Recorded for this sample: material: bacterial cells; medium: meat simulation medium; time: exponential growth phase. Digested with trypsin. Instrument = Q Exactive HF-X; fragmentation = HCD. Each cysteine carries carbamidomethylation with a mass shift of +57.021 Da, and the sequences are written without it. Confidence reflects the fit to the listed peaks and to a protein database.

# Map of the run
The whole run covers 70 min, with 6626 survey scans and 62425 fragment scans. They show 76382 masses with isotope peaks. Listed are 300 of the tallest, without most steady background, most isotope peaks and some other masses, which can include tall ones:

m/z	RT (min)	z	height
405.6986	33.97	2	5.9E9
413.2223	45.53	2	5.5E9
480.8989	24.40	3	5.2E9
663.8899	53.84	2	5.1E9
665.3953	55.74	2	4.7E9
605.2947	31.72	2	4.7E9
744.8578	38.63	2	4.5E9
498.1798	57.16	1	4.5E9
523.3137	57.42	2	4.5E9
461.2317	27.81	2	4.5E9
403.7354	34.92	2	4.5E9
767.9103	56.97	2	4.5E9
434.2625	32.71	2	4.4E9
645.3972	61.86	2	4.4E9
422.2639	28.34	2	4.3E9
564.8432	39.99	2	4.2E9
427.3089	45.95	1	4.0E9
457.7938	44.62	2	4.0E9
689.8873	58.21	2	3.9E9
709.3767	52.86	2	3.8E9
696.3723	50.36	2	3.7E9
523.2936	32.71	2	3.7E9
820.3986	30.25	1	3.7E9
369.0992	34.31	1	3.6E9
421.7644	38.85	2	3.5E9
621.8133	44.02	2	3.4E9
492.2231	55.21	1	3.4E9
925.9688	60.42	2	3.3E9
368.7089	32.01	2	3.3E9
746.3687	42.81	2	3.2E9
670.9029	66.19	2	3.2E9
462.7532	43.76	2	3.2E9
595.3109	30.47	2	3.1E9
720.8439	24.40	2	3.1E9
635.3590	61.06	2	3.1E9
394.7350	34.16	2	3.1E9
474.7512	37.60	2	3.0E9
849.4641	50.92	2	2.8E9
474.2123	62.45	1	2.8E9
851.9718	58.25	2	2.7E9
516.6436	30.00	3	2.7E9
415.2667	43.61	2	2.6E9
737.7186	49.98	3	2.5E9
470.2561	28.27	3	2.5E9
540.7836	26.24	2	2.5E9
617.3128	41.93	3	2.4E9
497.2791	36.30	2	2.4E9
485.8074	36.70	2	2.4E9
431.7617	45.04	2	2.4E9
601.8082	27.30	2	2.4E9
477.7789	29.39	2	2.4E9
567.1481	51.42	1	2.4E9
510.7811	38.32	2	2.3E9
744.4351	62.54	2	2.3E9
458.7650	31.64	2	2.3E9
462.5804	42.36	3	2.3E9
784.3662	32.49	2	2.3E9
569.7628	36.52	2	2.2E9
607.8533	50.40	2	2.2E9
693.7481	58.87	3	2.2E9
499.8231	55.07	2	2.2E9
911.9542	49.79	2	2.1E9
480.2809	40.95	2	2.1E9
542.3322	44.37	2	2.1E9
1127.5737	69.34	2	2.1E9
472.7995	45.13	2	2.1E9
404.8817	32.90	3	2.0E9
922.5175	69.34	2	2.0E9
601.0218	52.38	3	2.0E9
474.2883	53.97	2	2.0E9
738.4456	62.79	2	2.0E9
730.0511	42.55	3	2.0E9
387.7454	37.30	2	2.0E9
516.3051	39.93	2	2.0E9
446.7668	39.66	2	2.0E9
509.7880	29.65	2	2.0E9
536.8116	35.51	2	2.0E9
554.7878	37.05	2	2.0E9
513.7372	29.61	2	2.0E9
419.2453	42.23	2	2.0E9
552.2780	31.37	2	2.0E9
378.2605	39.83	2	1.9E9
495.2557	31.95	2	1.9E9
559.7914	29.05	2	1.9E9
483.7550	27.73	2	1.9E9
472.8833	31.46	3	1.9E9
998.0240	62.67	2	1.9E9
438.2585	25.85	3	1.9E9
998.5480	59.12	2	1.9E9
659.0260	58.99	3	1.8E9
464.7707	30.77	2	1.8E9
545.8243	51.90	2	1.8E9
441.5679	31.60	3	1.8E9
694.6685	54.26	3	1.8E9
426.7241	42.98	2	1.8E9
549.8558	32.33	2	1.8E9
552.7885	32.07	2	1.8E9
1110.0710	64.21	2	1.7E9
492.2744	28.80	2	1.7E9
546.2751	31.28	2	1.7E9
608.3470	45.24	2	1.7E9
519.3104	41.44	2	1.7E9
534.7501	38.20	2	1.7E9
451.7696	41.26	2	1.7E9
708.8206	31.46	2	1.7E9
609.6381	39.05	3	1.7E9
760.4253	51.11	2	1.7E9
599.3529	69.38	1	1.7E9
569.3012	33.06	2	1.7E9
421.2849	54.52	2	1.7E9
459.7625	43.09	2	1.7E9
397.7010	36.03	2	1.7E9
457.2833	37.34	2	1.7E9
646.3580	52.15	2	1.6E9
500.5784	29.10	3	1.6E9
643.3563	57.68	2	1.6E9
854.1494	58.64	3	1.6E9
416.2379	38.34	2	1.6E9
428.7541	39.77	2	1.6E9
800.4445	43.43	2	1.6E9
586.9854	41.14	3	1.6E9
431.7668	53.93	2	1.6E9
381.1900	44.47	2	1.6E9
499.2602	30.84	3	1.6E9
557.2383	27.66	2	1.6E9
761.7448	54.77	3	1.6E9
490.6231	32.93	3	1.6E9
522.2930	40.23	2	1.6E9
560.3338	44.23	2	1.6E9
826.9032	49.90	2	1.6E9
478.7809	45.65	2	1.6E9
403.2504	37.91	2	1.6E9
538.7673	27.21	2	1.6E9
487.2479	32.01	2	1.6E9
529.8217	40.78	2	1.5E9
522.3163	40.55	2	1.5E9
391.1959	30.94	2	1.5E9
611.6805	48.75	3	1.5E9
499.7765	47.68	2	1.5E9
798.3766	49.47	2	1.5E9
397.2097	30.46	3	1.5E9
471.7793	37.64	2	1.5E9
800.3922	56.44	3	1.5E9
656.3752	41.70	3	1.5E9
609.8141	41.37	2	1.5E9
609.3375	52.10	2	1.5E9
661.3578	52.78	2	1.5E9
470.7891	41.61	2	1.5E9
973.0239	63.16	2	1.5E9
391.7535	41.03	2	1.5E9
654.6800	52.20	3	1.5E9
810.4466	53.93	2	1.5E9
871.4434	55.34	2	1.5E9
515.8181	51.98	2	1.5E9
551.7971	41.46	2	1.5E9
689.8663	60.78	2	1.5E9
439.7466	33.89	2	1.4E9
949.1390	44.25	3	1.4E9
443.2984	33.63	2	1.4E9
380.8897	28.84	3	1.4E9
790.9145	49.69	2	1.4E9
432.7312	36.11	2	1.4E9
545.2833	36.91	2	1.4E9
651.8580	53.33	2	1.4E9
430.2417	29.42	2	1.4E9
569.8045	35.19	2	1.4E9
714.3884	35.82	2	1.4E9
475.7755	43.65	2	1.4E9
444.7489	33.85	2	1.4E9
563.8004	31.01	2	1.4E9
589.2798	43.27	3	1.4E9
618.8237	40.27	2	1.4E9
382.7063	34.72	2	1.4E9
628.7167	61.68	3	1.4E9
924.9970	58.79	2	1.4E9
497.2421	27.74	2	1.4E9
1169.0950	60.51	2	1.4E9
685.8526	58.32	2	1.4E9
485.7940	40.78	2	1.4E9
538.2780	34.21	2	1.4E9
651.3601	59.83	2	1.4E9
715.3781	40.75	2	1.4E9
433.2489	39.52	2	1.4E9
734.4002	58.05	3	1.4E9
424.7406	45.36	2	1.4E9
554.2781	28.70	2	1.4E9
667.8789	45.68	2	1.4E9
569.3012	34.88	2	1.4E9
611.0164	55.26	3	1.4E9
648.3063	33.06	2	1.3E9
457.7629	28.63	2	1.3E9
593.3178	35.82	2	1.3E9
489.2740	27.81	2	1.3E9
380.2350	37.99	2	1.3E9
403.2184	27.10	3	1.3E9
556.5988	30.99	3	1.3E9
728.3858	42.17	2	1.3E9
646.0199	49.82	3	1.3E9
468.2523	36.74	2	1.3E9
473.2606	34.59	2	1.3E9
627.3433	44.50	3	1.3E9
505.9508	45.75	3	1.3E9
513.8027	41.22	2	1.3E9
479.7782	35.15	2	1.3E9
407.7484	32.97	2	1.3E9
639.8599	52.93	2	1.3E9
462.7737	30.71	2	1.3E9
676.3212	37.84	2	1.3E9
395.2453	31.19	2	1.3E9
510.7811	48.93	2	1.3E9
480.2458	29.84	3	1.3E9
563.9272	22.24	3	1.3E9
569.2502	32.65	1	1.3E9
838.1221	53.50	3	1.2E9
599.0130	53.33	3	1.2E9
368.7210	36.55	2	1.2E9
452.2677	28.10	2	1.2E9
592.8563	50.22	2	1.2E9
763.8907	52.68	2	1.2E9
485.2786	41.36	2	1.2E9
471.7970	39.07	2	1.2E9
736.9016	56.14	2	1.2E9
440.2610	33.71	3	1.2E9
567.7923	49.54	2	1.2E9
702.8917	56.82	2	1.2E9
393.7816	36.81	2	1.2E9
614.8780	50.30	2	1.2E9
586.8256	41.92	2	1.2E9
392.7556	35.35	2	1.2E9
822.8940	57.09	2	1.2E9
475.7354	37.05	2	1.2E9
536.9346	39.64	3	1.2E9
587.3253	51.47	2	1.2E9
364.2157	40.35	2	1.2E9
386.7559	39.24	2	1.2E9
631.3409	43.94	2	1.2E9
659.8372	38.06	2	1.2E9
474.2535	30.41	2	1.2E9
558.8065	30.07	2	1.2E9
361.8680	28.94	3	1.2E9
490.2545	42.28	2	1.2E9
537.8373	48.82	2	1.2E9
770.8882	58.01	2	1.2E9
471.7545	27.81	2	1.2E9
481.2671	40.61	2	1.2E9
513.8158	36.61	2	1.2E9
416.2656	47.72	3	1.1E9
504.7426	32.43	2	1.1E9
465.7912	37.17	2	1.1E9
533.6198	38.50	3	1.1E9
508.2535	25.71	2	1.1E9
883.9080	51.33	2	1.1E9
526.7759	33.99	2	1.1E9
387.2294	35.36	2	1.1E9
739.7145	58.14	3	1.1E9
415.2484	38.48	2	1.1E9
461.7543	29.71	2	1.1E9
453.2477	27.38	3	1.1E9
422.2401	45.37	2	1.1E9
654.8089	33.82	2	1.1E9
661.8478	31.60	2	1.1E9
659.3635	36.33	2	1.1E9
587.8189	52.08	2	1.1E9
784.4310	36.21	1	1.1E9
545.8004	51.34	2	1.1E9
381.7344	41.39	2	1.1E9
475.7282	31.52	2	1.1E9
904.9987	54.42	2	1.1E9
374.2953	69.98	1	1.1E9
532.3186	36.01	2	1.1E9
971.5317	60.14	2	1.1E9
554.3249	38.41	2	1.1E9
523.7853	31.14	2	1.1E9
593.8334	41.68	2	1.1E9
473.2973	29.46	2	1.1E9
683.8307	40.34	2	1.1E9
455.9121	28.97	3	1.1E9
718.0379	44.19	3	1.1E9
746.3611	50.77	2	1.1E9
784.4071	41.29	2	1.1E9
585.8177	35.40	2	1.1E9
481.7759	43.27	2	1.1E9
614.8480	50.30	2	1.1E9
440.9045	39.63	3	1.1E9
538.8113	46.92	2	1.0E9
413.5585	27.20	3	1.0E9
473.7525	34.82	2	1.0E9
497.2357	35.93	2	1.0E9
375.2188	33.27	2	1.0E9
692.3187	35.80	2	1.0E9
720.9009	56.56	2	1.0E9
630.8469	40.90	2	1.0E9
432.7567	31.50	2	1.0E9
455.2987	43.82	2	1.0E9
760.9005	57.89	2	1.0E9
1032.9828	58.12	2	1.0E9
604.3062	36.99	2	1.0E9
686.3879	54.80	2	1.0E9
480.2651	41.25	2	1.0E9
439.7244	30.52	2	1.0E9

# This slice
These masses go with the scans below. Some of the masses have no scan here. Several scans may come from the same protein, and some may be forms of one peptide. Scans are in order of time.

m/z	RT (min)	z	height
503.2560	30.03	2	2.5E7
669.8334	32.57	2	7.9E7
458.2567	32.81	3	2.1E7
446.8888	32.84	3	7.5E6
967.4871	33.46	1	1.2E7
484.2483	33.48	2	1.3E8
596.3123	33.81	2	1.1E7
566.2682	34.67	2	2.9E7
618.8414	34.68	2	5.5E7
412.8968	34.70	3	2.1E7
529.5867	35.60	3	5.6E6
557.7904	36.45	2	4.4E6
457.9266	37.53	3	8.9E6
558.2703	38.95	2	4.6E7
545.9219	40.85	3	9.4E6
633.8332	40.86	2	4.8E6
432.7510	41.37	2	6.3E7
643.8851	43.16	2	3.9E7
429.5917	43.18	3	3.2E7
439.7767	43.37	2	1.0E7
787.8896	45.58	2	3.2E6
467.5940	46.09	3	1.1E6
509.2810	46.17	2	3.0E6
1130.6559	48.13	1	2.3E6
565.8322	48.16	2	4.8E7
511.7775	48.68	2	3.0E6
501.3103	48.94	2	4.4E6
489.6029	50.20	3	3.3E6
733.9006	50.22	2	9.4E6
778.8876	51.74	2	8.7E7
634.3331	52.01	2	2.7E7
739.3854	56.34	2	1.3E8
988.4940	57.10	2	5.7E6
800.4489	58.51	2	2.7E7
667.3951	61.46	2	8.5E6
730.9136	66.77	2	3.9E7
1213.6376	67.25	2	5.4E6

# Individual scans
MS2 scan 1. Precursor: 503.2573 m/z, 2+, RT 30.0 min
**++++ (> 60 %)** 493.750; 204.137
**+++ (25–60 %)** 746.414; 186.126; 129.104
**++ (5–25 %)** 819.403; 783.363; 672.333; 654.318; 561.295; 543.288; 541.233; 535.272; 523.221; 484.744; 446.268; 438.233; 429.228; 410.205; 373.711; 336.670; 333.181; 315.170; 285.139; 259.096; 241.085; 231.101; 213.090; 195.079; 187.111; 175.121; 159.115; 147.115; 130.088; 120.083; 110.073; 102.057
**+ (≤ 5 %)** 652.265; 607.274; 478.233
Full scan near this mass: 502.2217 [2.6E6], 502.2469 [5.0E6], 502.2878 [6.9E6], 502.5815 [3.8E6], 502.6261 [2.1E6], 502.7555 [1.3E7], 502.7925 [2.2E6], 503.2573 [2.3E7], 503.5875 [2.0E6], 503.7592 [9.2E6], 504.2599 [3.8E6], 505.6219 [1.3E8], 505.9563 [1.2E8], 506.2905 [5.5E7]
Assignment: SVFHCVTR
Certainty: 99%
From: PTS transporter subunit EIIC (RAK27_12905, A0AAW9K488)
Peak identities:
110.073 → imm. H
120.083 → imm. F
159.115 → a2
175.121 → y1
187.111 → b2
336.670 → y5++
410.205 → y6++
535.272 → y4
654.318 → y5-H2O
672.333 → y5
819.403 → y6

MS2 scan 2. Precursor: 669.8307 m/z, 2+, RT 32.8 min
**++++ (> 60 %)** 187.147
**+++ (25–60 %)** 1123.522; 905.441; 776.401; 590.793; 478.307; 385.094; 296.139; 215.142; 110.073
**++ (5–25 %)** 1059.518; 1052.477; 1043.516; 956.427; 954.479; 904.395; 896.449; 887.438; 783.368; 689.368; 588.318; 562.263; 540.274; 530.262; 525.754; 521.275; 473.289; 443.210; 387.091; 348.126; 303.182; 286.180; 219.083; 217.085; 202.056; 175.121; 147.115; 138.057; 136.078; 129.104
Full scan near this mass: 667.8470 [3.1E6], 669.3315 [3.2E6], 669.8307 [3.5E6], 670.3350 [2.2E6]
Assignment: TGHFIQDTYEK
Certainty: 95%
From: TetR/AcrR family transcriptional regulator (RAK27_06385, A0AAW9JNT0)
Peak identities:
110.073 → imm. H
129.104 → y1-H2O
136.078 → imm. Y
147.115 → y1
296.139 → b3
443.210 → b4
540.274 → y4
590.793 → y9++
783.368 → y6
896.449 → y7
1043.516 → y8
Probably mixed in: TIAM[Oxidation]ESTDGLQR [z=2] - y1 175.121, b2 215.142, b3 286.180, y2 303.182, y4 473.289, b5 562.263, y5 588.318, y6 689.368, y7 776.401, y8 905.441, y9 1052.477, y10 1123.522

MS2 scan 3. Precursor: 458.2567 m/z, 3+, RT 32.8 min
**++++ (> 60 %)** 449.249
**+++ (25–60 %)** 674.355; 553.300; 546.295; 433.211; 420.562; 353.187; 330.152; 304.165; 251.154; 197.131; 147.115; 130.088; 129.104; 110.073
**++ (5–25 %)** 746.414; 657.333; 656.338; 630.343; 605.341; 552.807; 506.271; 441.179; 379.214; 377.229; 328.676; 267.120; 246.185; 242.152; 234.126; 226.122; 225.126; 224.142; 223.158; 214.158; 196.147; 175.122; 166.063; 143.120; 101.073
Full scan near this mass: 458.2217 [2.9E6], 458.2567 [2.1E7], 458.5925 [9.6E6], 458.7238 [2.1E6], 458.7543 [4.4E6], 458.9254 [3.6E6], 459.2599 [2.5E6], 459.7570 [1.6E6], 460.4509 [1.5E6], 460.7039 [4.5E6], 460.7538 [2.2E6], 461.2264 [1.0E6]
Assignment: LHQFNKVEMVK
Certainty: 99%
From: Serine--tRNA ligase (serS, A0AAW9K892)
Peak identities:
101.073 → imm. Q
110.073 → imm. H
129.104 → y1-H2O
130.088 → y1-NH3
147.115 → y1
223.158 → a2
246.185 → y2
251.154 → b2
377.229 → y3
379.214 → b3
420.562 → y10+++
506.271 → y4
552.807 → y9-H2O++
553.300 → y9-NH3++
605.341 → y5
630.343 → y10++

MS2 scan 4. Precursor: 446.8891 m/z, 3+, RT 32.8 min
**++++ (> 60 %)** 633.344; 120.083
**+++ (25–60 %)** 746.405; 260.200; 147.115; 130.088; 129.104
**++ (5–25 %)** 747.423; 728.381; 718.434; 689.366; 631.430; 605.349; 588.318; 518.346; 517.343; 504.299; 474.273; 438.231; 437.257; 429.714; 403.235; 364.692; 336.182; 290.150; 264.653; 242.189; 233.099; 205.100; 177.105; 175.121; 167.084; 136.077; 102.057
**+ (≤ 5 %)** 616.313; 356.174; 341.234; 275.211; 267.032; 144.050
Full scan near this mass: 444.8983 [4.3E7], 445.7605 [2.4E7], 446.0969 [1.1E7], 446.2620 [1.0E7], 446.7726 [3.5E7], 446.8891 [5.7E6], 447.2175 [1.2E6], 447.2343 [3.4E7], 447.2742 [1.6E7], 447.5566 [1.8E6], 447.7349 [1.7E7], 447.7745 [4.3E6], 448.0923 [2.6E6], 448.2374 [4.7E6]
Assignment: TGHFIQDTYEK
Certainty: 60%
From: TetR/AcrR family transcriptional regulator (RAK27_06385, A0AAW9JNT0), if the peptide is right
Peak identities:
120.083 → imm. F
130.088 → y1-NH3
136.077 → imm. Y
147.115 → y1

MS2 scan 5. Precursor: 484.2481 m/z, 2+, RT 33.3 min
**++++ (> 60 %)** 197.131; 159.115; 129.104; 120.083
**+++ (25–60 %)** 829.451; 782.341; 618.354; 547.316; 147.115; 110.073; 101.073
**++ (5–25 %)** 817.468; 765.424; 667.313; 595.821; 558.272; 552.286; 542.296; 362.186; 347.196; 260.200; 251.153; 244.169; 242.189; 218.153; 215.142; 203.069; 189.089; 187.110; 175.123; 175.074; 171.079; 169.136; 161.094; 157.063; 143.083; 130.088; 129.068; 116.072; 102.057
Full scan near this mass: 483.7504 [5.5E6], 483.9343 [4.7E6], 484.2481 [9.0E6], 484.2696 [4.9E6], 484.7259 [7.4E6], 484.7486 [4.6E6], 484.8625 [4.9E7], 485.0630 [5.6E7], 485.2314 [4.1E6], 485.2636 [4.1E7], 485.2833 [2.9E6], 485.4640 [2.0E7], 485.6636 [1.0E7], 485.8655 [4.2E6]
Assignment: SDFATVEAK
Certainty: 99%
From: Serine--tRNA ligase (serS, A0AAW9K892)
Peak identities:
102.057 → imm. E
120.083 → imm. F
129.104 → y1-H2O
130.088 → y1-NH3
147.115 → y1
175.074 → a2
203.069 → b2
218.153 → y2
347.196 → y3
547.316 → y5
618.354 → y6
765.424 → y7

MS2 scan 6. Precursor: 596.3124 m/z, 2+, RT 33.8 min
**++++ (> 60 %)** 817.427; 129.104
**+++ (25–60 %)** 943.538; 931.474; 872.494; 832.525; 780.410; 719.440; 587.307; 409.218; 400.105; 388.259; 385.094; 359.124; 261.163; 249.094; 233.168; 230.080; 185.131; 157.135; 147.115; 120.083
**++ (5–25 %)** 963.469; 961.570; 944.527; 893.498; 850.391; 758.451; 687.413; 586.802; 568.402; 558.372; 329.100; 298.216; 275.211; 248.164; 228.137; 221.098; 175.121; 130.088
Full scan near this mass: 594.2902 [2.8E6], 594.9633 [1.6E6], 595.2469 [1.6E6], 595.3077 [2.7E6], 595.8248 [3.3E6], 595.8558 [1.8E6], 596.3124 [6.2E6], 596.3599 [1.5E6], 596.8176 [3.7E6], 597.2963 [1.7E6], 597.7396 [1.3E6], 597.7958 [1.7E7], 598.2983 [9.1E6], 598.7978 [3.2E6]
Assignment: M[Oxidation]TANAEAVLQK
Certainty: 99%
From: Serine--tRNA ligase (serS, A0AAW9K892)
Peak identities:
129.104 → y1-H2O
130.088 → y1-NH3
147.115 → y1
221.098 → a2
249.094 → b2
388.259 → y3
558.372 → y5
587.307 → parent-H2O++
687.413 → y6
758.451 → y7
872.494 → y8
943.538 → y9
Probably mixed in: NDELTETLKK [z=2] - b2 230.080, y2 275.211, b3 359.124, y6 719.440, y7 832.525, y8 961.570

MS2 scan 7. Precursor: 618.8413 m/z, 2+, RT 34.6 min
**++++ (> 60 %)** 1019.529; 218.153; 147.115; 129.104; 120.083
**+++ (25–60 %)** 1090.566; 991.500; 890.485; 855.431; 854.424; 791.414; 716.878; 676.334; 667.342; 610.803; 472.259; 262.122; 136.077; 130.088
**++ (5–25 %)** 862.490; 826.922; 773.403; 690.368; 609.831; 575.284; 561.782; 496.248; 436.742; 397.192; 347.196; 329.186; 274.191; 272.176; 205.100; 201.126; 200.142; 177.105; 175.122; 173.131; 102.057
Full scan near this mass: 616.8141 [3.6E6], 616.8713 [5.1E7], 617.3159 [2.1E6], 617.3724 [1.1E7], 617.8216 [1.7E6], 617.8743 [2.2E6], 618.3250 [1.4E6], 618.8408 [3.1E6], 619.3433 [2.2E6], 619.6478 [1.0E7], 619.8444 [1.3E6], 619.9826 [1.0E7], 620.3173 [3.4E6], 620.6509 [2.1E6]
Against scan 5, the neutral mass is about 269.19 Da heavier. The peaks in common include scan 5's y1, y2 and y3. Moved by the same mass: scan 5's b2 to 472.259 (b4 here).
Assignment: LRSDFATVEAK
Certainty: 99%
From: Serine--tRNA ligase (serS, A0AAW9K892)
Peak identities:
102.057 → imm. E
120.083 → imm. F
129.104 → y1-H2O
130.088 → y1-NH3
147.115 → y1
200.142 → y2-H2O
201.126 → y2-NH3
218.153 → y2
329.186 → y3-H2O
347.196 → y3
436.742 → b8-H2O++
472.259 → b4
609.831 → parent-H2O++
690.368 → b6
773.403 → b7-H2O
791.414 → b7
862.490 → a8
890.485 → b8
1019.529 → b9
1090.566 → b10

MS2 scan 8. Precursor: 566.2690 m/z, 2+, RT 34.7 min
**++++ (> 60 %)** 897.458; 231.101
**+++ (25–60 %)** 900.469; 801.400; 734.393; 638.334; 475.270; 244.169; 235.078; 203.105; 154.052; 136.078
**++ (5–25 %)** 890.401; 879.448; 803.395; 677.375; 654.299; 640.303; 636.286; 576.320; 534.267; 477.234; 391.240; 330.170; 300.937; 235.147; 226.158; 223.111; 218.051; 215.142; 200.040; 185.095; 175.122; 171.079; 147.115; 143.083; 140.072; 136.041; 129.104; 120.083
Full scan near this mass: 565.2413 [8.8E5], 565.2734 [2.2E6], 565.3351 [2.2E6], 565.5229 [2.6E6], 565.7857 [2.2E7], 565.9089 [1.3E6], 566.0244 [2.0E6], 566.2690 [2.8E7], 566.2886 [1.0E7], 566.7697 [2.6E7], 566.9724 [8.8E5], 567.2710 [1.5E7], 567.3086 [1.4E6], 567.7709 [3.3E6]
Assignment: SM[Oxidation]YGTGQFPK
Certainty: 99%
From: Serine--tRNA ligase (serS, A0AAW9K892)
Peak identities:
120.083 → imm. F
129.104 → y1-H2O
136.078 → imm. Y
147.115 → y1
171.079 → b2-CH4SO
226.158 → y2-H2O
235.078 → b2
244.169 → y2
391.240 → y3
534.267 → parent-CH4SO++
576.320 → y5
677.375 → y6
734.393 → y7
879.448 → y8-H2O
897.458 → y8
Probably mixed in: TEVYYGGVSR [z=2] - y1 175.122, b2 231.101, b3 330.170, y5 475.270, y6 638.334, y7 801.400, y8 900.469

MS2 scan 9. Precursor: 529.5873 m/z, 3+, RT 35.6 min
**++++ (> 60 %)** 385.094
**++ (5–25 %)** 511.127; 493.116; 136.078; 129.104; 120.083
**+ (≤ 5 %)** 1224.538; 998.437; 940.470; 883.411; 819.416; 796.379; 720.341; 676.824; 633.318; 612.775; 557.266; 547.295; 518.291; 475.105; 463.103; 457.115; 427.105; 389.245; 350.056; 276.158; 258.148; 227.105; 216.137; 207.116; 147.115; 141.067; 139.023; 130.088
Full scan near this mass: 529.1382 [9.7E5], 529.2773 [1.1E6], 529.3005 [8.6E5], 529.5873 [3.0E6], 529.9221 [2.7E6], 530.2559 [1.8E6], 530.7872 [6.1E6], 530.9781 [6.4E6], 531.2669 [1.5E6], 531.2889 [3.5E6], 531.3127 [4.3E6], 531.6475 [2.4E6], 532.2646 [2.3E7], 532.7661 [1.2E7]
Assignment: FSKPEN[Deamidated]SYDELEK
Certainty: 98%
From: Serine--tRNA ligase (serS, A0AAW9K892)
Peak identities:
120.083 → imm. F
129.104 → y1-H2O
130.088 → y1-NH3
136.078 → imm. Y
147.115 → y1
207.116 → a2
258.148 → y2-H2O
276.158 → y2
389.245 → y3
518.291 → y4
612.775 → y10++
633.318 → y5
676.824 → y11++
720.341 → y12++
796.379 → y6
883.411 → y7
998.437 → y8
1224.538 → y10

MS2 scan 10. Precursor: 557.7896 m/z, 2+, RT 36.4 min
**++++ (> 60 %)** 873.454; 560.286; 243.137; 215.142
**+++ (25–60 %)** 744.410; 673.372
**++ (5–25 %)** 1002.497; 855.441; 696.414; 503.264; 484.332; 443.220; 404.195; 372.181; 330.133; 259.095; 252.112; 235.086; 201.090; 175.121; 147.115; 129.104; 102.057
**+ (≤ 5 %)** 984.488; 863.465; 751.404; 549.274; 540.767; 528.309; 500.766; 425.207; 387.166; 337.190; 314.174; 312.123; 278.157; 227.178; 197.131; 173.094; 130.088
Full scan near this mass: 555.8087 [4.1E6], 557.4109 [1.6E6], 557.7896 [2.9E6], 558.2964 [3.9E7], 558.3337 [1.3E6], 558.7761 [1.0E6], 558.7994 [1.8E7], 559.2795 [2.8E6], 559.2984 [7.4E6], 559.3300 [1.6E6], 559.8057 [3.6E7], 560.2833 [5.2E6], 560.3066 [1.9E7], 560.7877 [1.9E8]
Assignment: NHEIETLMK
Certainty: 90%
From: GntR family transcriptional regulator (RAK27_08400, A0AAW9K1E1)
Peak identities:
102.057 → imm. E
129.104 → y1-H2O
130.088 → y1-NH3
147.115 → y1
235.086 → b2-NH3
252.112 → b2
278.157 → y2
500.766 → y8++
549.274 → parent-NH3++
863.465 → y7

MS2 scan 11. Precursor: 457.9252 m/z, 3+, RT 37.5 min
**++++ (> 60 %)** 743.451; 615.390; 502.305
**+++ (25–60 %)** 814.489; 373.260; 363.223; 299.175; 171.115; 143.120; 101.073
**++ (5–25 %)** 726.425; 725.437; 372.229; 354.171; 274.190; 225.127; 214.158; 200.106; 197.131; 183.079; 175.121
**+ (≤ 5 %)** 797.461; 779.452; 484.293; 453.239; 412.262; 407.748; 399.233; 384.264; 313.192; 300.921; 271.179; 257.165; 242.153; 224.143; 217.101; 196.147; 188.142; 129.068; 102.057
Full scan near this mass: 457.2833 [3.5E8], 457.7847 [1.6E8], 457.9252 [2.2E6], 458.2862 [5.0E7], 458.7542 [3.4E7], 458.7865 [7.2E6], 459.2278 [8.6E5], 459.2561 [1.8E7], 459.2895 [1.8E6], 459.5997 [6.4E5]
Assignment: no peptide assigned

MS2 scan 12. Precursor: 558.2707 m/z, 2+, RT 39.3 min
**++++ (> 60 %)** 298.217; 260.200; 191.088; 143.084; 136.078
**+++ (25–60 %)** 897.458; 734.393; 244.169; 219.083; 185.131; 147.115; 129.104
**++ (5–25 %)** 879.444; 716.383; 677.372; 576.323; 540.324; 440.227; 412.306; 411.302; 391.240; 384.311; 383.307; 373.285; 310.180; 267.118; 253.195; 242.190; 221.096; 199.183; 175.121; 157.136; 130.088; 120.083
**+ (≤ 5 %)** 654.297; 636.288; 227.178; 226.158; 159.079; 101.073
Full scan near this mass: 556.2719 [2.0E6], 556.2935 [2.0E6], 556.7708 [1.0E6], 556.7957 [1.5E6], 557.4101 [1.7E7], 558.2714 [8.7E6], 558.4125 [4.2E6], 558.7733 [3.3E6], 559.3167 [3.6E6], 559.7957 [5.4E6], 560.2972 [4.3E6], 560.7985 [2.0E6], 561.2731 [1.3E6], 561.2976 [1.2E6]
Relative to scan 8, the neutral mass is about 16.00 Da lighter. The peaks in common include scan 8's y1, y2, y3, y5, y6, y7 and y8. Moved by the same mass: scan 8's b2 to 219.083.
Assignment: SMYGTGQFPK
Certainty: 99%
From: Serine--tRNA ligase (serS, A0AAW9K892)
Peak identities:
101.073 → imm. Q
120.083 → imm. F
129.104 → y1-H2O
130.088 → y1-NH3
136.078 → imm. Y
147.115 → y1
159.079 → int(GT)
191.088 → a2
219.083 → b2
221.096 → int(YG)
226.158 → y2-H2O
244.169 → y2
391.240 → y3
440.227 → y8-H2O++
576.323 → y5
677.372 → y6
716.383 → y7-H2O
734.393 → y7
879.444 → y8-H2O
897.458 → y8

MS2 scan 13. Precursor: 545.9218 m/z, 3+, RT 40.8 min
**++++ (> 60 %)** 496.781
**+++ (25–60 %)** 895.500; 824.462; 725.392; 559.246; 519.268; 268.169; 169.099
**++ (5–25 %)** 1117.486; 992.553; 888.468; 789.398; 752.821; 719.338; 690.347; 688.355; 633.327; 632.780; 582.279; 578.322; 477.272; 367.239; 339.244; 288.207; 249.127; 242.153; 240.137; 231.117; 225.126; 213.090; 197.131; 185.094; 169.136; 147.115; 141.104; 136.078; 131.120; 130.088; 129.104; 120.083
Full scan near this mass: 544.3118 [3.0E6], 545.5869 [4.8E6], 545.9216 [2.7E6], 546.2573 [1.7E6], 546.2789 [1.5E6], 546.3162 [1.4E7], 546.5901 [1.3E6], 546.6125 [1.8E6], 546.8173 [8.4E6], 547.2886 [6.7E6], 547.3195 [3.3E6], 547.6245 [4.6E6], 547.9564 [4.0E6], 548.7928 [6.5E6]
Assignment: LQEFPDADHFCQK as its M+1 isotope
Certainty: 99%
From: TetR/AcrR family transcriptional regulator (RAK27_06385, A0AAW9JNT0)
Peak identities:
120.083 → imm. F
129.104 → y1-H2O
130.088 → y1-NH3
147.115 → y1
225.126 → b2-NH3
242.153 → b2
559.246 → y9++
582.279 → y4
632.780 → y10++
719.338 → y5
752.821 → y12-NH3++
1117.486 → y9

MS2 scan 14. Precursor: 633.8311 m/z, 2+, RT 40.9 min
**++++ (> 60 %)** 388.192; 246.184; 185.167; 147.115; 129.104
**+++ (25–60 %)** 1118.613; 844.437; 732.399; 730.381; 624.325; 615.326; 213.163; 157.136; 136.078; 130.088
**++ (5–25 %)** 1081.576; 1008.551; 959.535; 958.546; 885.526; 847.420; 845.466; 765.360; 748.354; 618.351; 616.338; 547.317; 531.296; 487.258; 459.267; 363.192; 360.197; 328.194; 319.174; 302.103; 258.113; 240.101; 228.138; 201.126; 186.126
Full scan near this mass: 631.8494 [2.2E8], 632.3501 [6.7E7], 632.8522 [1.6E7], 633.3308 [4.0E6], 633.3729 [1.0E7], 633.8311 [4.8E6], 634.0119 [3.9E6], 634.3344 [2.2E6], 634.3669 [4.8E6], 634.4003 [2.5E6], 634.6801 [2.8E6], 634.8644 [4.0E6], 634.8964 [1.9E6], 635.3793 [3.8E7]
Assignment: QEYINAALSEK as its M+1 isotope
Certainty: 99%
From: TetR/AcrR family transcriptional regulator (RAK27_06385, A0AAW9JNT0)
Peak identities:
129.104 → y1-H2O
130.088 → y1-NH3
136.078 → imm. Y
147.115 → y1
240.101 → b2-H2O
258.113 → b2
363.192 → y3
547.317 → y5
618.351 → y6
624.325 → parent-H2O++
732.399 → y7
1008.551 → y9

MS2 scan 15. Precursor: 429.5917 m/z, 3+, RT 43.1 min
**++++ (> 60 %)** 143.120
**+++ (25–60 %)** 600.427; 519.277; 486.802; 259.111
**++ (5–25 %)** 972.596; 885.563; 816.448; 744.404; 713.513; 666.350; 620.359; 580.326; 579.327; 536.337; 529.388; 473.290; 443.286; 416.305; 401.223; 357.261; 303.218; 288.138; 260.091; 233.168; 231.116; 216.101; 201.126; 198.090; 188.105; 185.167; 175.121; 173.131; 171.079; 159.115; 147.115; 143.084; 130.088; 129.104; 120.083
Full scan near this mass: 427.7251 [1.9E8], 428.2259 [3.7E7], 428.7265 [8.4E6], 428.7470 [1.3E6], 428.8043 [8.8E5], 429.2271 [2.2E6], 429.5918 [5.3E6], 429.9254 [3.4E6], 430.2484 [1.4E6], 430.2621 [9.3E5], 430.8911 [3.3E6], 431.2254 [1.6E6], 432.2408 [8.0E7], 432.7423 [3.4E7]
Assignment: NTVSGDIALLKR
Certainty: 99%
From: Serine--tRNA ligase (serS, A0AAW9K892)
Peak identities:
175.121 → y1
188.105 → a2
198.090 → b2-H2O
216.101 → b2
260.091 → int(SGD)
303.218 → y2
357.261 → y6++
416.305 → y3
443.286 → y8++
486.802 → y9++
529.388 → y4
536.337 → y10++
600.427 → y5
713.513 → y6
885.563 → y8
972.596 → y9

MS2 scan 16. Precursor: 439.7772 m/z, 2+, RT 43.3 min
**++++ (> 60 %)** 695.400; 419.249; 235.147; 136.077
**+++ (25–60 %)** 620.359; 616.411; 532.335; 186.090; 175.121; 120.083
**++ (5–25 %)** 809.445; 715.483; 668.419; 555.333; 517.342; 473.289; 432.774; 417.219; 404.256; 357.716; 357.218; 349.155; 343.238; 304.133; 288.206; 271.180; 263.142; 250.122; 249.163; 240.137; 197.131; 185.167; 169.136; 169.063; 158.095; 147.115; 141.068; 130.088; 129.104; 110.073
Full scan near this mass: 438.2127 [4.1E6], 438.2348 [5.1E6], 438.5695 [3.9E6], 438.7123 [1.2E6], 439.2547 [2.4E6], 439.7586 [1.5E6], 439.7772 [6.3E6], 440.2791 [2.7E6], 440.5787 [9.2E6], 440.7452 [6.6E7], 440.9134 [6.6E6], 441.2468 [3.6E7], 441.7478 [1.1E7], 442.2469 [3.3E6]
Assignment: YVVIGSIK
Certainty: 99%
From: TetR/AcrR family transcriptional regulator (RAK27_06385, A0AAW9JNT0)
Peak identities:
129.104 → y1-H2O
130.088 → y1-NH3
136.077 → imm. Y
147.115 → y1
235.147 → a2
263.142 → b2
357.218 → int(VIGS)
404.256 → y4
517.342 → y5
616.411 → y6
715.483 → y7
Probably mixed in: ANYIMLR [z=2] - y1 175.121, b2 186.090, y2 288.206, b3 349.155, y3 419.249, y4 532.335, y5 695.400, y6 809.445

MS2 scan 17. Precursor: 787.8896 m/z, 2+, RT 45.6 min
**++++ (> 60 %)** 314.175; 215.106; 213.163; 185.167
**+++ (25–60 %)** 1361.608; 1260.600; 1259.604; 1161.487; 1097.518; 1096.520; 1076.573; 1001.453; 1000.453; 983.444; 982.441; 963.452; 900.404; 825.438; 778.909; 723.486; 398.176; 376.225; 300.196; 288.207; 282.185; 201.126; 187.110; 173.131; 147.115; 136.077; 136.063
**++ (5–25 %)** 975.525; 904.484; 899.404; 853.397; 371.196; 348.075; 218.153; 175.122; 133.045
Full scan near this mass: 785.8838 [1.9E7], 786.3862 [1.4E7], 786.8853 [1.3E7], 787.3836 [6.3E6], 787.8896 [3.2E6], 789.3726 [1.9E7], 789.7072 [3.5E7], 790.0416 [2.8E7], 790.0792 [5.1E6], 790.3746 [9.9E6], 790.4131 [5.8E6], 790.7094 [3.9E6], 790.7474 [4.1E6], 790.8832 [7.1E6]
Assignment: VLSLCTGDM[Oxidation]GFSAAK as its M+2 isotope
Certainty: 99%
From: Serine--tRNA ligase (serS, A0AAW9K892)
Peak identities:
133.045 → imm. C(cam)
147.115 → y1
185.167 → a2
201.126 → y2-NH3
213.163 → b2
218.153 → y2
282.185 → b3-H2O
300.196 → b3
376.225 → y4
899.404 → y9
900.404 → y9 13C
982.441 → y10-H2O
983.444 → y10-H2O 13C
1000.453 → y10
1001.453 → y10 13C

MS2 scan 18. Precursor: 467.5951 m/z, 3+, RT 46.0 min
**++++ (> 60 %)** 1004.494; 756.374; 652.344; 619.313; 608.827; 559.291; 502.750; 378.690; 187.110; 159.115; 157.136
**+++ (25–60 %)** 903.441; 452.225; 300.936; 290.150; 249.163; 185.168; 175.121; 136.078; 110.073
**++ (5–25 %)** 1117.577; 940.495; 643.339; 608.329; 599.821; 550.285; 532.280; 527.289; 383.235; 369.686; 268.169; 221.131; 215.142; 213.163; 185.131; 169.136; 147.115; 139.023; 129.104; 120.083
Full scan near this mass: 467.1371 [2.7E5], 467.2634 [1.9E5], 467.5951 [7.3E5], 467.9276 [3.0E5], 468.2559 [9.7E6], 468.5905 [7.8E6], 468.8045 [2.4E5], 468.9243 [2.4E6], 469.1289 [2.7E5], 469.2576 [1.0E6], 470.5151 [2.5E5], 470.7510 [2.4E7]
Assignment: no peptide assigned

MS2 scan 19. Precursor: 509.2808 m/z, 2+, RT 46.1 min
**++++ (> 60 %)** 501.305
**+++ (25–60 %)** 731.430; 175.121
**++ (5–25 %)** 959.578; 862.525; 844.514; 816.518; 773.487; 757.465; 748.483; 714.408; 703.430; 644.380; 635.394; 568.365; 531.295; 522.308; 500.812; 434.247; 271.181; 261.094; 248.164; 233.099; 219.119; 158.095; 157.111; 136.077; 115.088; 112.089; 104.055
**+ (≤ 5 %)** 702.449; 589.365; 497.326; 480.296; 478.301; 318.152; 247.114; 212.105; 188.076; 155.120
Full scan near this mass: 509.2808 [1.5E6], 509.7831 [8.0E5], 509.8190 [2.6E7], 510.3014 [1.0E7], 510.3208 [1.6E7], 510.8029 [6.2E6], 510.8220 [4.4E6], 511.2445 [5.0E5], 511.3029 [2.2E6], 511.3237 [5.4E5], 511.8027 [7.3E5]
Assignment: MELILNER
Certainty: 99%
From: UPF0298 protein RAK27_16820 (RAK27_16820, A0AAW9KDV8)
Peak identities:
104.055 → imm. M
112.089 → imm. R-NH3
157.111 → y1-H2O
158.095 → y1-NH3
175.121 → y1
233.099 → a2
261.094 → b2
531.295 → y4
644.380 → y5
757.465 → y6
Probably mixed in: RNLLAYLR [z=2] - b4 497.326, y4 522.308, b5 568.365, y5 635.394, b6 731.430, y6 748.483, b7 844.514, y7 862.525

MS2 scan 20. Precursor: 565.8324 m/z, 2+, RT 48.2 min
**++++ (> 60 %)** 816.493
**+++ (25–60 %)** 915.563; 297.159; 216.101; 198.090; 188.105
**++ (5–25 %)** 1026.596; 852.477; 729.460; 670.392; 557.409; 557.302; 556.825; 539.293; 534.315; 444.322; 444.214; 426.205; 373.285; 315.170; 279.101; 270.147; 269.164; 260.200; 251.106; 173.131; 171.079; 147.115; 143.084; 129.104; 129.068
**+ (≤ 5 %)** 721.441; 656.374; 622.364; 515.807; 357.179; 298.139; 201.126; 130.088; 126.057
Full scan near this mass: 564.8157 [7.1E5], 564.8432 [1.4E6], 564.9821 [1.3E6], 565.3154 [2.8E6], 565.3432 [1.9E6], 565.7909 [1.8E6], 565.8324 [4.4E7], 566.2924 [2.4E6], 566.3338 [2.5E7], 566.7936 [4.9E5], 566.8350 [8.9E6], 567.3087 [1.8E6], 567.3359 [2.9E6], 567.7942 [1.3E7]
Against scan 15, the neutral mass is about 156.10 Da lighter. Recurring here: scan 15's b2. Moved by the same mass: scan 15's y2 to 147.115 (y1 here), y3 to 260.200 (y2 here), y4 to 373.285 (y3 here), y5 to 444.322 (y4 here), y6 to 557.409 (y5 here).
Assignment: NTVSGDIALLK
Certainty: 99%
From: Serine--tRNA ligase (serS, A0AAW9K892)
Peak identities:
129.104 → y1-H2O
130.088 → y1-NH3
147.115 → y1
173.131 → int(TV-CO)
188.105 → a2
198.090 → b2-H2O
201.126 → int(TV)
216.101 → b2
260.200 → y2
297.159 → b3-H2O
315.170 → b3
357.179 → int(GDIA)
373.285 → y3
444.322 → y4
556.825 → parent-H2O++
557.409 → y5
729.460 → y7
816.493 → y8
915.563 → y9

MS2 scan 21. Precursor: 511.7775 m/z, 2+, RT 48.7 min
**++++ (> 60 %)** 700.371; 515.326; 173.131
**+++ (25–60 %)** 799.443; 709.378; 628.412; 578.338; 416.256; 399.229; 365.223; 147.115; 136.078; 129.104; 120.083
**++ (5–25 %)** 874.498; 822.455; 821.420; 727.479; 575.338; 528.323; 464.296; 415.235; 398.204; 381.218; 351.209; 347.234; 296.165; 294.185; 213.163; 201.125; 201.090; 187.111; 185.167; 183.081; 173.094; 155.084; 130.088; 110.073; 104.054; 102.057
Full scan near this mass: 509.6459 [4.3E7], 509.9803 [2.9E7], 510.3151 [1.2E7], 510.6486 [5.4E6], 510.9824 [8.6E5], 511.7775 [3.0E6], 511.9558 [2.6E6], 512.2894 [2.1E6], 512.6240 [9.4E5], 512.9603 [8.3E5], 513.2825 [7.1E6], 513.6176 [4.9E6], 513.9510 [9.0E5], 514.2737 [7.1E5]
Assignment: EALMNVAFK
Certainty: 99%
From: TetR/AcrR family transcriptional regulator (RAK27_06385, A0AAW9JNT0)
Peak identities:
102.057 → a1
104.054 → imm. M
120.083 → imm. F
129.104 → y1-H2O
130.088 → y1-NH3
147.115 → y1
173.094 → a2
183.081 → b2-H2O
201.090 → b2
294.185 → y2
296.165 → b3-H2O
365.223 → y3
464.296 → y4
578.338 → y5
709.378 → y6

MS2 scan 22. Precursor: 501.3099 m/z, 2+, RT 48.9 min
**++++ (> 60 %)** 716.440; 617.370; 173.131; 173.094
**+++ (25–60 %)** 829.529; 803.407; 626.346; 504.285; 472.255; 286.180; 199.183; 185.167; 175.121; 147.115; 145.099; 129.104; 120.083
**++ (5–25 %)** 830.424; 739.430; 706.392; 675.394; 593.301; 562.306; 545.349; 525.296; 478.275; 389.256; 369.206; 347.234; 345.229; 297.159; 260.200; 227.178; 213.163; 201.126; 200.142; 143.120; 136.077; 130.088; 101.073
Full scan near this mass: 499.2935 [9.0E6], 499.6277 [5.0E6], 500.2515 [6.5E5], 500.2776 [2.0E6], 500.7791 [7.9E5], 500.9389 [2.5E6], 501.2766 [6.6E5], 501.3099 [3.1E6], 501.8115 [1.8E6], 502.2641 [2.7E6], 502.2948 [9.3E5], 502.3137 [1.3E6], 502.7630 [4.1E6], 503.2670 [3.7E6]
Assignment: TALVIDTLR
Certainty: 99%
From: GntR family transcriptional regulator (RAK27_08400, A0AAW9K1E1)
Peak identities:
145.099 → a2
173.094 → b2
175.121 → y1
185.167 → int(LV-CO)
213.163 → int(LV)
286.180 → b3
389.256 → y3
504.285 → y4
617.370 → y5
716.440 → y6
829.529 → y7
Probably mixed in: IIGSFDEITGVGHR [z=3] - b2 227.178, y3 369.206, y5 525.296, y6 626.346, y7 739.430

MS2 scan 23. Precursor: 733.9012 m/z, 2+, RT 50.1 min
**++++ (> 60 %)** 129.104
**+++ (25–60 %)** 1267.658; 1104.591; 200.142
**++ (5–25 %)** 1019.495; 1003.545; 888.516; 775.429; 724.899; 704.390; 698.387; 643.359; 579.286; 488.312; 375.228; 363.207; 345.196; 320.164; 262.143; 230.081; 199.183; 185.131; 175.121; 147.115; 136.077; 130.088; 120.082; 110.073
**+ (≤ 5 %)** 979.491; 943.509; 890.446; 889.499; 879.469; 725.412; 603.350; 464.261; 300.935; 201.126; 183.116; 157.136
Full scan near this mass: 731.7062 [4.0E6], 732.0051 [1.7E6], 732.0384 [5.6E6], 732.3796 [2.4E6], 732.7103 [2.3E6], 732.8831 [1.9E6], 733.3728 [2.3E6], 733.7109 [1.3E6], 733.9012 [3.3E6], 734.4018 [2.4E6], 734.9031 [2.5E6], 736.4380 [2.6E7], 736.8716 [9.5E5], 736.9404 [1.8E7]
Assignment: AKYTDLATDILDK
Certainty: 99%
From: PTS transporter subunit EIIC (RAK27_12905, A0AAW9K488)
Peak identities:
129.104 → y1-H2O
130.088 → y1-NH3
136.077 → imm. Y
147.115 → y1
157.136 → int(LA-CO)
183.116 → b2-NH3
185.131 → int(LA)
200.142 → b2
262.143 → y2
345.196 → b3-H2O
363.207 → b3
375.228 → y3
464.261 → b4
488.312 → y4
579.286 → b5
698.387 → y12++
704.390 → y6
724.899 → parent-H2O++
775.429 → y7
888.516 → y8
979.491 → b9
1003.545 → y9
1104.591 → y10
1267.658 → y11

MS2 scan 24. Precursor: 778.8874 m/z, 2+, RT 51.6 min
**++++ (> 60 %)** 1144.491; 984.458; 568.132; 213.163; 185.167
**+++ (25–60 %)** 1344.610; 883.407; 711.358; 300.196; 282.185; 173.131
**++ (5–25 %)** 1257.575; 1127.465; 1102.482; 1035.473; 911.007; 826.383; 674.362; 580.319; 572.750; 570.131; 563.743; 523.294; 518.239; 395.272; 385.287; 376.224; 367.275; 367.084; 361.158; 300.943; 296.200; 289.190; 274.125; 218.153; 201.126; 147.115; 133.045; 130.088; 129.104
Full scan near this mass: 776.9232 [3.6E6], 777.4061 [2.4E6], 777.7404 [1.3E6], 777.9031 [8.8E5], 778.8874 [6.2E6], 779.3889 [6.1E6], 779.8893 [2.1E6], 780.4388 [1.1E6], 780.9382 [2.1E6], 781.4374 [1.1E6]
Assignment: VLSLCTGDMGFSAAK
Certainty: 99%
From: Serine--tRNA ligase (serS, A0AAW9K892)
Peak identities:
129.104 → y1-H2O
130.088 → y1-NH3
133.045 → imm. C(cam)
147.115 → y1
185.167 → a2
201.126 → y2-NH3
213.163 → b2
218.153 → y2
274.125 → int(LC)
282.185 → b3-H2O
289.190 → y3
300.196 → b3
361.158 → int(SLC)
376.224 → y4
395.272 → b4-H2O
523.294 → y5
563.743 → y11-H2O++
572.750 → y11++
580.319 → y6
674.362 → b6
711.358 → y7
826.383 → y8
883.407 → y9
984.458 → y10
1127.465 → y11-NH3
1144.491 → y11
1257.575 → y12
1344.610 → y13

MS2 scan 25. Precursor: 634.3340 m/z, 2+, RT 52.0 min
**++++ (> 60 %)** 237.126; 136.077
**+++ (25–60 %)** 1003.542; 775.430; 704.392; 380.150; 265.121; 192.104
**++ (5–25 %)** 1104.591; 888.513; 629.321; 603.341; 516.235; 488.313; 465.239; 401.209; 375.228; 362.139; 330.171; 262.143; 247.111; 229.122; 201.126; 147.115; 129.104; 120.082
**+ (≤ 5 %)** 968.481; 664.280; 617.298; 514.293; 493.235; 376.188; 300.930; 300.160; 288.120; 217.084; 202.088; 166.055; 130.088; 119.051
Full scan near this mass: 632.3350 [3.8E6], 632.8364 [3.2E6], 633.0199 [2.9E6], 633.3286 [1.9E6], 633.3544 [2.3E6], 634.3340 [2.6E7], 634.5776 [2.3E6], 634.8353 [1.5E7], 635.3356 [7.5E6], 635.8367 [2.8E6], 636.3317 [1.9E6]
Relative to scan 23, the neutral mass is about 199.13 Da lighter. The peaks in common include that scan's y2, y3, y4, y6, y7, y8, y9 and y10. Shifted by that mass: that scan's b4 to 265.121 (b2 here), b5 to 380.150 (b3 here).
Assignment: YTDLATDILDK
Certainty: 99%
From: PTS transporter subunit EIIC (RAK27_12905, A0AAW9K488)
Peak identities:
129.104 → y1-H2O
130.088 → y1-NH3
136.077 → imm. Y
147.115 → y1
201.126 → int(DL-CO)
217.084 → int(TD)
229.122 → int(DL)
237.126 → a2
247.111 → b2-H2O
262.143 → y2
265.121 → b2
288.120 → int(ATD)
300.160 → int(DLA)
330.171 → int(TDL)
362.139 → b3-H2O
375.228 → y3
380.150 → b3
401.209 → int(TDLA)
465.239 → a4
488.313 → y4
493.235 → b4
603.341 → y5
704.392 → y6
775.430 → y7
888.513 → y8
1003.542 → y9
1104.591 → y10

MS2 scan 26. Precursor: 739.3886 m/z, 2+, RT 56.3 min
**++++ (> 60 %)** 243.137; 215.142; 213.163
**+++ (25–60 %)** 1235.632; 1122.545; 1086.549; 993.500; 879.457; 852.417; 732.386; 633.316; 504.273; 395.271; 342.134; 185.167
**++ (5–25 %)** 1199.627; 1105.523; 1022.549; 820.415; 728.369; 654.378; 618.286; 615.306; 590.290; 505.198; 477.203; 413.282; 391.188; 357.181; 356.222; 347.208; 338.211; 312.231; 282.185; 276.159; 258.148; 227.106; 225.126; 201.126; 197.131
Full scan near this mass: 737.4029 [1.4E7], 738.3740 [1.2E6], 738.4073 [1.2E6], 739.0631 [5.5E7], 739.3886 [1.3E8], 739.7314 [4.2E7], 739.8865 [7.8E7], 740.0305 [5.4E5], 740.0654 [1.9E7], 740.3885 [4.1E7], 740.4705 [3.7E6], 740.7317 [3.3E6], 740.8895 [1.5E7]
Assignment: ELLENFVELDEK
Certainty: 99%
From: Serine--tRNA ligase (serS, A0AAW9K892)
Peak identities:
215.142 → a2
225.126 → b2-H2O
243.137 → b2
258.148 → y2-H2O
276.159 → y2
338.211 → b3-H2O
356.222 → b3
357.181 → int(LEN)
391.188 → y3
504.273 → y4
615.306 → y5-H2O
633.316 → y5
728.369 → b6-H2O
732.386 → y6
879.457 → y7
993.500 → y8
1105.523 → y9-NH3
1122.545 → y9
1235.632 → y10

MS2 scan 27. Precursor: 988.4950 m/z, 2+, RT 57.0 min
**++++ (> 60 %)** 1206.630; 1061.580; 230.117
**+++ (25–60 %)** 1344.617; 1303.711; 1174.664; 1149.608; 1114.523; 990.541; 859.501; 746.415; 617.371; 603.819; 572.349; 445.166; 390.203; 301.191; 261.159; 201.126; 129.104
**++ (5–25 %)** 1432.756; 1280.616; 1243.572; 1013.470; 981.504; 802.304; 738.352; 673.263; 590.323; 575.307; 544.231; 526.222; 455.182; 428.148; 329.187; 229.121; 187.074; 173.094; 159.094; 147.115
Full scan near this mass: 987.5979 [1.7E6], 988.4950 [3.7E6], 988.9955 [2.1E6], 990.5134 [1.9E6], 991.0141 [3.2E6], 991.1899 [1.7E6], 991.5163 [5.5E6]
Assignment: EVEDAEEIAMIEGATQLK
Certainty: 99%
From: UPF0298 protein RAK27_16820 (RAK27_16820, A0AAW9KDV8)
Peak identities:
129.104 → y1-H2O
147.115 → y1
173.094 → int(AT)
187.074 → int(DA)
201.126 → a2
229.121 → b2
230.117 → int(TQ)
445.166 → int(EDAE)
455.182 → b4-H2O
526.222 → b5-H2O
544.231 → b5
617.371 → y6
746.415 → y7
859.501 → y8
990.541 → y9
1061.580 → y10
1174.664 → y11
1303.711 → y12
1432.756 → y13

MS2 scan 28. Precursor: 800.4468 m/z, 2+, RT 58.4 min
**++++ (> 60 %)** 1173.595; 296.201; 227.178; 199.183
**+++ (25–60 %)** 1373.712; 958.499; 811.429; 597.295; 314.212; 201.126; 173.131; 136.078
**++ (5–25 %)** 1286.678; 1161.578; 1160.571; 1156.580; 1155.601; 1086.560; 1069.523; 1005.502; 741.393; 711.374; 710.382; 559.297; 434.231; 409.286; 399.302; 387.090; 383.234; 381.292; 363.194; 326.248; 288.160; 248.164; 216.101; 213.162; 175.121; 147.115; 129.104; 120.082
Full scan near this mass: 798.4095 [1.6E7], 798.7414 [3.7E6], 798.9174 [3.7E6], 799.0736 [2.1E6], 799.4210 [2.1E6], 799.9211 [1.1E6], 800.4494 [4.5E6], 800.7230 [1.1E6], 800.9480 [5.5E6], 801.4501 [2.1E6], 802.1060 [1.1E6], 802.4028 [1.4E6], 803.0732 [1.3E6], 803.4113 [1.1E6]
Assignment: ILSISQFTLYADTK
Certainty: 99%
From: D-aminoacyl-tRNA deacylase (dtd, A0AAW9K3Q5)
Peak identities:
120.082 → imm. F
129.104 → y1-H2O
136.078 → imm. Y
147.115 → y1
173.131 → int(LS-CO)
199.183 → a2
201.126 → int(LS)
216.101 → int(SQ)
227.178 → b2
248.164 → y2
288.160 → int(SIS)
296.201 → b3-H2O
314.212 → b3
363.194 → y3
409.286 → b4-H2O
434.231 → y4
597.295 → y5
710.382 → y6
811.429 → y7
958.499 → y8
1086.560 → y9
1173.595 → y10
1286.678 → y11
1373.712 → y12

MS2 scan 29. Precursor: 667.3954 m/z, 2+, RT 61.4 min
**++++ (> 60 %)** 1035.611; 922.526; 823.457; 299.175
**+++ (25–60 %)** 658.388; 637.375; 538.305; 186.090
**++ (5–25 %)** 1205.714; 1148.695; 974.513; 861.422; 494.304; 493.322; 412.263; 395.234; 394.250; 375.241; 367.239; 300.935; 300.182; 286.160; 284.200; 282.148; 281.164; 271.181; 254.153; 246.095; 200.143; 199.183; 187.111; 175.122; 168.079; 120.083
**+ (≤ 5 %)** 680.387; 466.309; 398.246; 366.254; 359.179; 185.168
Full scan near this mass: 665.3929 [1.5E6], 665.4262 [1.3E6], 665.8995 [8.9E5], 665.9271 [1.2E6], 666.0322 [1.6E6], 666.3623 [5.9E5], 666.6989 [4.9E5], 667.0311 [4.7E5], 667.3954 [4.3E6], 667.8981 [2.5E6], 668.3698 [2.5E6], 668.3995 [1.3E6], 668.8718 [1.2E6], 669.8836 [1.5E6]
Assignment: QGIIVWVYSLR
Certainty: 99%
From: UPF0298 protein RAK27_16820 (RAK27_16820, A0AAW9KDV8)
Peak identities:
168.079 → b2-H2O
175.122 → y1
186.090 → b2
271.181 → a3
281.164 → b3-H2O
282.148 → b3-NH3
284.200 → int(GII)
286.160 → int(VW)
299.175 → b3
375.241 → y3
394.250 → b4-H2O
395.234 → b4-NH3
412.263 → b4
493.322 → b5-H2O
494.304 → b5-NH3
538.305 → y4
637.375 → y5
658.388 → parent-H2O++
680.387 → b6-NH3
823.457 → y6
922.526 → y7
1035.611 → y8
1148.695 → y9
1205.714 → y10

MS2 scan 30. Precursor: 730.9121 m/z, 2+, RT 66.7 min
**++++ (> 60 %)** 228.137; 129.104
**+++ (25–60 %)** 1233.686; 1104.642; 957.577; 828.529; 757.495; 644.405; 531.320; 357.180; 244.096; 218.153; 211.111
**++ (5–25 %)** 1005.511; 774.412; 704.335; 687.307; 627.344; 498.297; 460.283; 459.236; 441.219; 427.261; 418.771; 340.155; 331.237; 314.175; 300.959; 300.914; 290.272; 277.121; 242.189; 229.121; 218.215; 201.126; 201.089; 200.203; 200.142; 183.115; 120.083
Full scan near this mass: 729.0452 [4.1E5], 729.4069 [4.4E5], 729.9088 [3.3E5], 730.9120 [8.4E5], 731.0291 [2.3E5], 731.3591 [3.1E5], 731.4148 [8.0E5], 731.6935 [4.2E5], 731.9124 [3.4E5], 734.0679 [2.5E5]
Assignment: unknown

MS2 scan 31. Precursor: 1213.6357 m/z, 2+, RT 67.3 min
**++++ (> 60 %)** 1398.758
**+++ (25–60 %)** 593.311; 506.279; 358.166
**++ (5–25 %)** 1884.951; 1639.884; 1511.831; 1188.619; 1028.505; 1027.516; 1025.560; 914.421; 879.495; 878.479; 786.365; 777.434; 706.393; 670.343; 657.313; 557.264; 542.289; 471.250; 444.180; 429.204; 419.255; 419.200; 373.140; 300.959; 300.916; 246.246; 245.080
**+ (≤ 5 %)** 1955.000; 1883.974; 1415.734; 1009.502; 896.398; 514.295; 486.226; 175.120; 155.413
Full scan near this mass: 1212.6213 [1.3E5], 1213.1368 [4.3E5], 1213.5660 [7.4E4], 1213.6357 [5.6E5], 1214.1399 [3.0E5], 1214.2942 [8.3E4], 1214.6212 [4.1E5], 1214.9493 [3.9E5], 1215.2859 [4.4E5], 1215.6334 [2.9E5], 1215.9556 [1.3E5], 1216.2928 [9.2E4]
Assignment: DEILADEQLPIYFTALSPSFR as its M+1 isotope
Certainty: 99%
From: Serine--tRNA ligase (serS, A0AAW9K892)
Peak identities:
175.120 → y1
245.080 → b2
358.166 → b3
373.140 → int(DEQ)
419.200 → int(SPSF)
429.204 → int(LADE)
444.180 → int(ADEQ)
471.250 → b4
486.226 → int(DEQL)
506.279 → y4
514.295 → a5
542.289 → b5
593.311 → y5
657.313 → b6
706.393 → y6
777.434 → y7
786.365 → b7
878.479 → y8
896.398 → b8-H2O
914.421 → b8
1009.502 → b9-H2O
1025.560 → y9
1027.516 → b9
1188.619 → y10
1398.758 → y12
1511.831 → y13
1639.884 → y14
1883.974 → y16
1955.000 → y17

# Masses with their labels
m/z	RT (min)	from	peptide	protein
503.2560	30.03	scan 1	SVFHCVTR	PTS transporter subunit EIIC (A0AAW9K488)
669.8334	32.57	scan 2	TGHFIQDTYEK	TetR/AcrR family transcriptional regulator (A0AAW9JNT0)
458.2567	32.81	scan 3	LHQFNKVEMVK	serS
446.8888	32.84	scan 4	TGHFIQDTYEK (uncertain)	TetR/AcrR family transcriptional regulator (A0AAW9JNT0), if the peptide is right
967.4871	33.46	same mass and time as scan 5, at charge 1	SDFATVEAK	serS
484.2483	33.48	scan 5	SDFATVEAK	serS
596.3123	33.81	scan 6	M[Oxidation]TANAEAVLQK	serS
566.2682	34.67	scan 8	SM[Oxidation]YGTGQFPK	serS
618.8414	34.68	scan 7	LRSDFATVEAK	serS
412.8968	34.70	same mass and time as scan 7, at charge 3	LRSDFATVEAK	serS
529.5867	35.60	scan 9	FSKPEN[Deamidated]SYDELEK	serS
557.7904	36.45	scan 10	NHEIETLMK	GntR family transcriptional regulator (A0AAW9K1E1)
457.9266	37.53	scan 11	not assigned	-
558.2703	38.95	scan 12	SMYGTGQFPK	serS
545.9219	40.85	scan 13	LQEFPDADHFCQK as its M+1 isotope	TetR/AcrR family transcriptional regulator (A0AAW9JNT0)
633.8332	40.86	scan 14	QEYINAALSEK as its M+1 isotope	TetR/AcrR family transcriptional regulator (A0AAW9JNT0)
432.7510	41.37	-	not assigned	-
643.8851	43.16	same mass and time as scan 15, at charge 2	NTVSGDIALLKR	serS
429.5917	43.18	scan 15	NTVSGDIALLKR	serS
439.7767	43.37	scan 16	YVVIGSIK	TetR/AcrR family transcriptional regulator (A0AAW9JNT0)
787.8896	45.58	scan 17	VLSLCTGDM[Oxidation]GFSAAK as its M+2 isotope	serS
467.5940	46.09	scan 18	not assigned	-
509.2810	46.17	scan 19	MELILNER	UPF0298 protein RAK27_16820 (A0AAW9KDV8)
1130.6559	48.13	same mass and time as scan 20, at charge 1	NTVSGDIALLK	serS
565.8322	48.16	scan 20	NTVSGDIALLK	serS
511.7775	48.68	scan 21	EALMNVAFK	TetR/AcrR family transcriptional regulator (A0AAW9JNT0)
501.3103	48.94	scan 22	TALVIDTLR	GntR family transcriptional regulator (A0AAW9K1E1)
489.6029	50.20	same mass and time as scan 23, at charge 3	AKYTDLATDILDK	PTS transporter subunit EIIC (A0AAW9K488)
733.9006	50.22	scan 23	AKYTDLATDILDK	PTS transporter subunit EIIC (A0AAW9K488)
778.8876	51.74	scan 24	VLSLCTGDMGFSAAK	serS
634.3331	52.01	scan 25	YTDLATDILDK	PTS transporter subunit EIIC (A0AAW9K488)
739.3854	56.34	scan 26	ELLENFVELDEK	serS
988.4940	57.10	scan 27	EVEDAEEIAMIEGATQLK	UPF0298 protein RAK27_16820 (A0AAW9KDV8)
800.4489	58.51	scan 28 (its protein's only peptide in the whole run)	ILSISQFTLYADTK	dtd (rests on one peptide)
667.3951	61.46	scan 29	QGIIVWVYSLR	UPF0298 protein RAK27_16820 (A0AAW9KDV8)
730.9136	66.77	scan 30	not assigned	-
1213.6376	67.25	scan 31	DEILADEQLPIYFTALSPSFR as its M+1 isotope	serS

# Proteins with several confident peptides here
- Scans 1, 23 and 25: 3 peptides of PTS transporter subunit EIIC (RAK27_12905, A0AAW9K488). These scans cover residues 2-14 and 23-30 of its 474 residues.
- Scans 2, 13, 14, 16 and 21: 5 peptides of TetR/AcrR family transcriptional regulator (RAK27_06385, A0AAW9JNT0). These scans cover residues 59-67, 95-105, 108-115 and 130-153 of its 203 residues. Scan 4 may belong here too.
- Scans 3, 5, 6, 7, 8, 9, 12, 15, 17, 20, 24, 26 and 31: 11 peptides of Serine--tRNA ligase (serS, A0AAW9K892). These scans cover residues 7-17, 26-37, 53-64, 204-213, 242-262, 278-312 and 319-333 of its 427 residues.
- Scans 10 and 22: 2 peptides of GntR family transcriptional regulator (RAK27_08400, A0AAW9K1E1). These scans cover residues 149-157 and 164-172 of its 216 residues.
- Scans 19, 27 and 29: 3 peptides of UPF0298 protein RAK27_16820 (RAK27_16820, A0AAW9KDV8). These scans cover residues 1-19 and 89-106 of its 111 residues.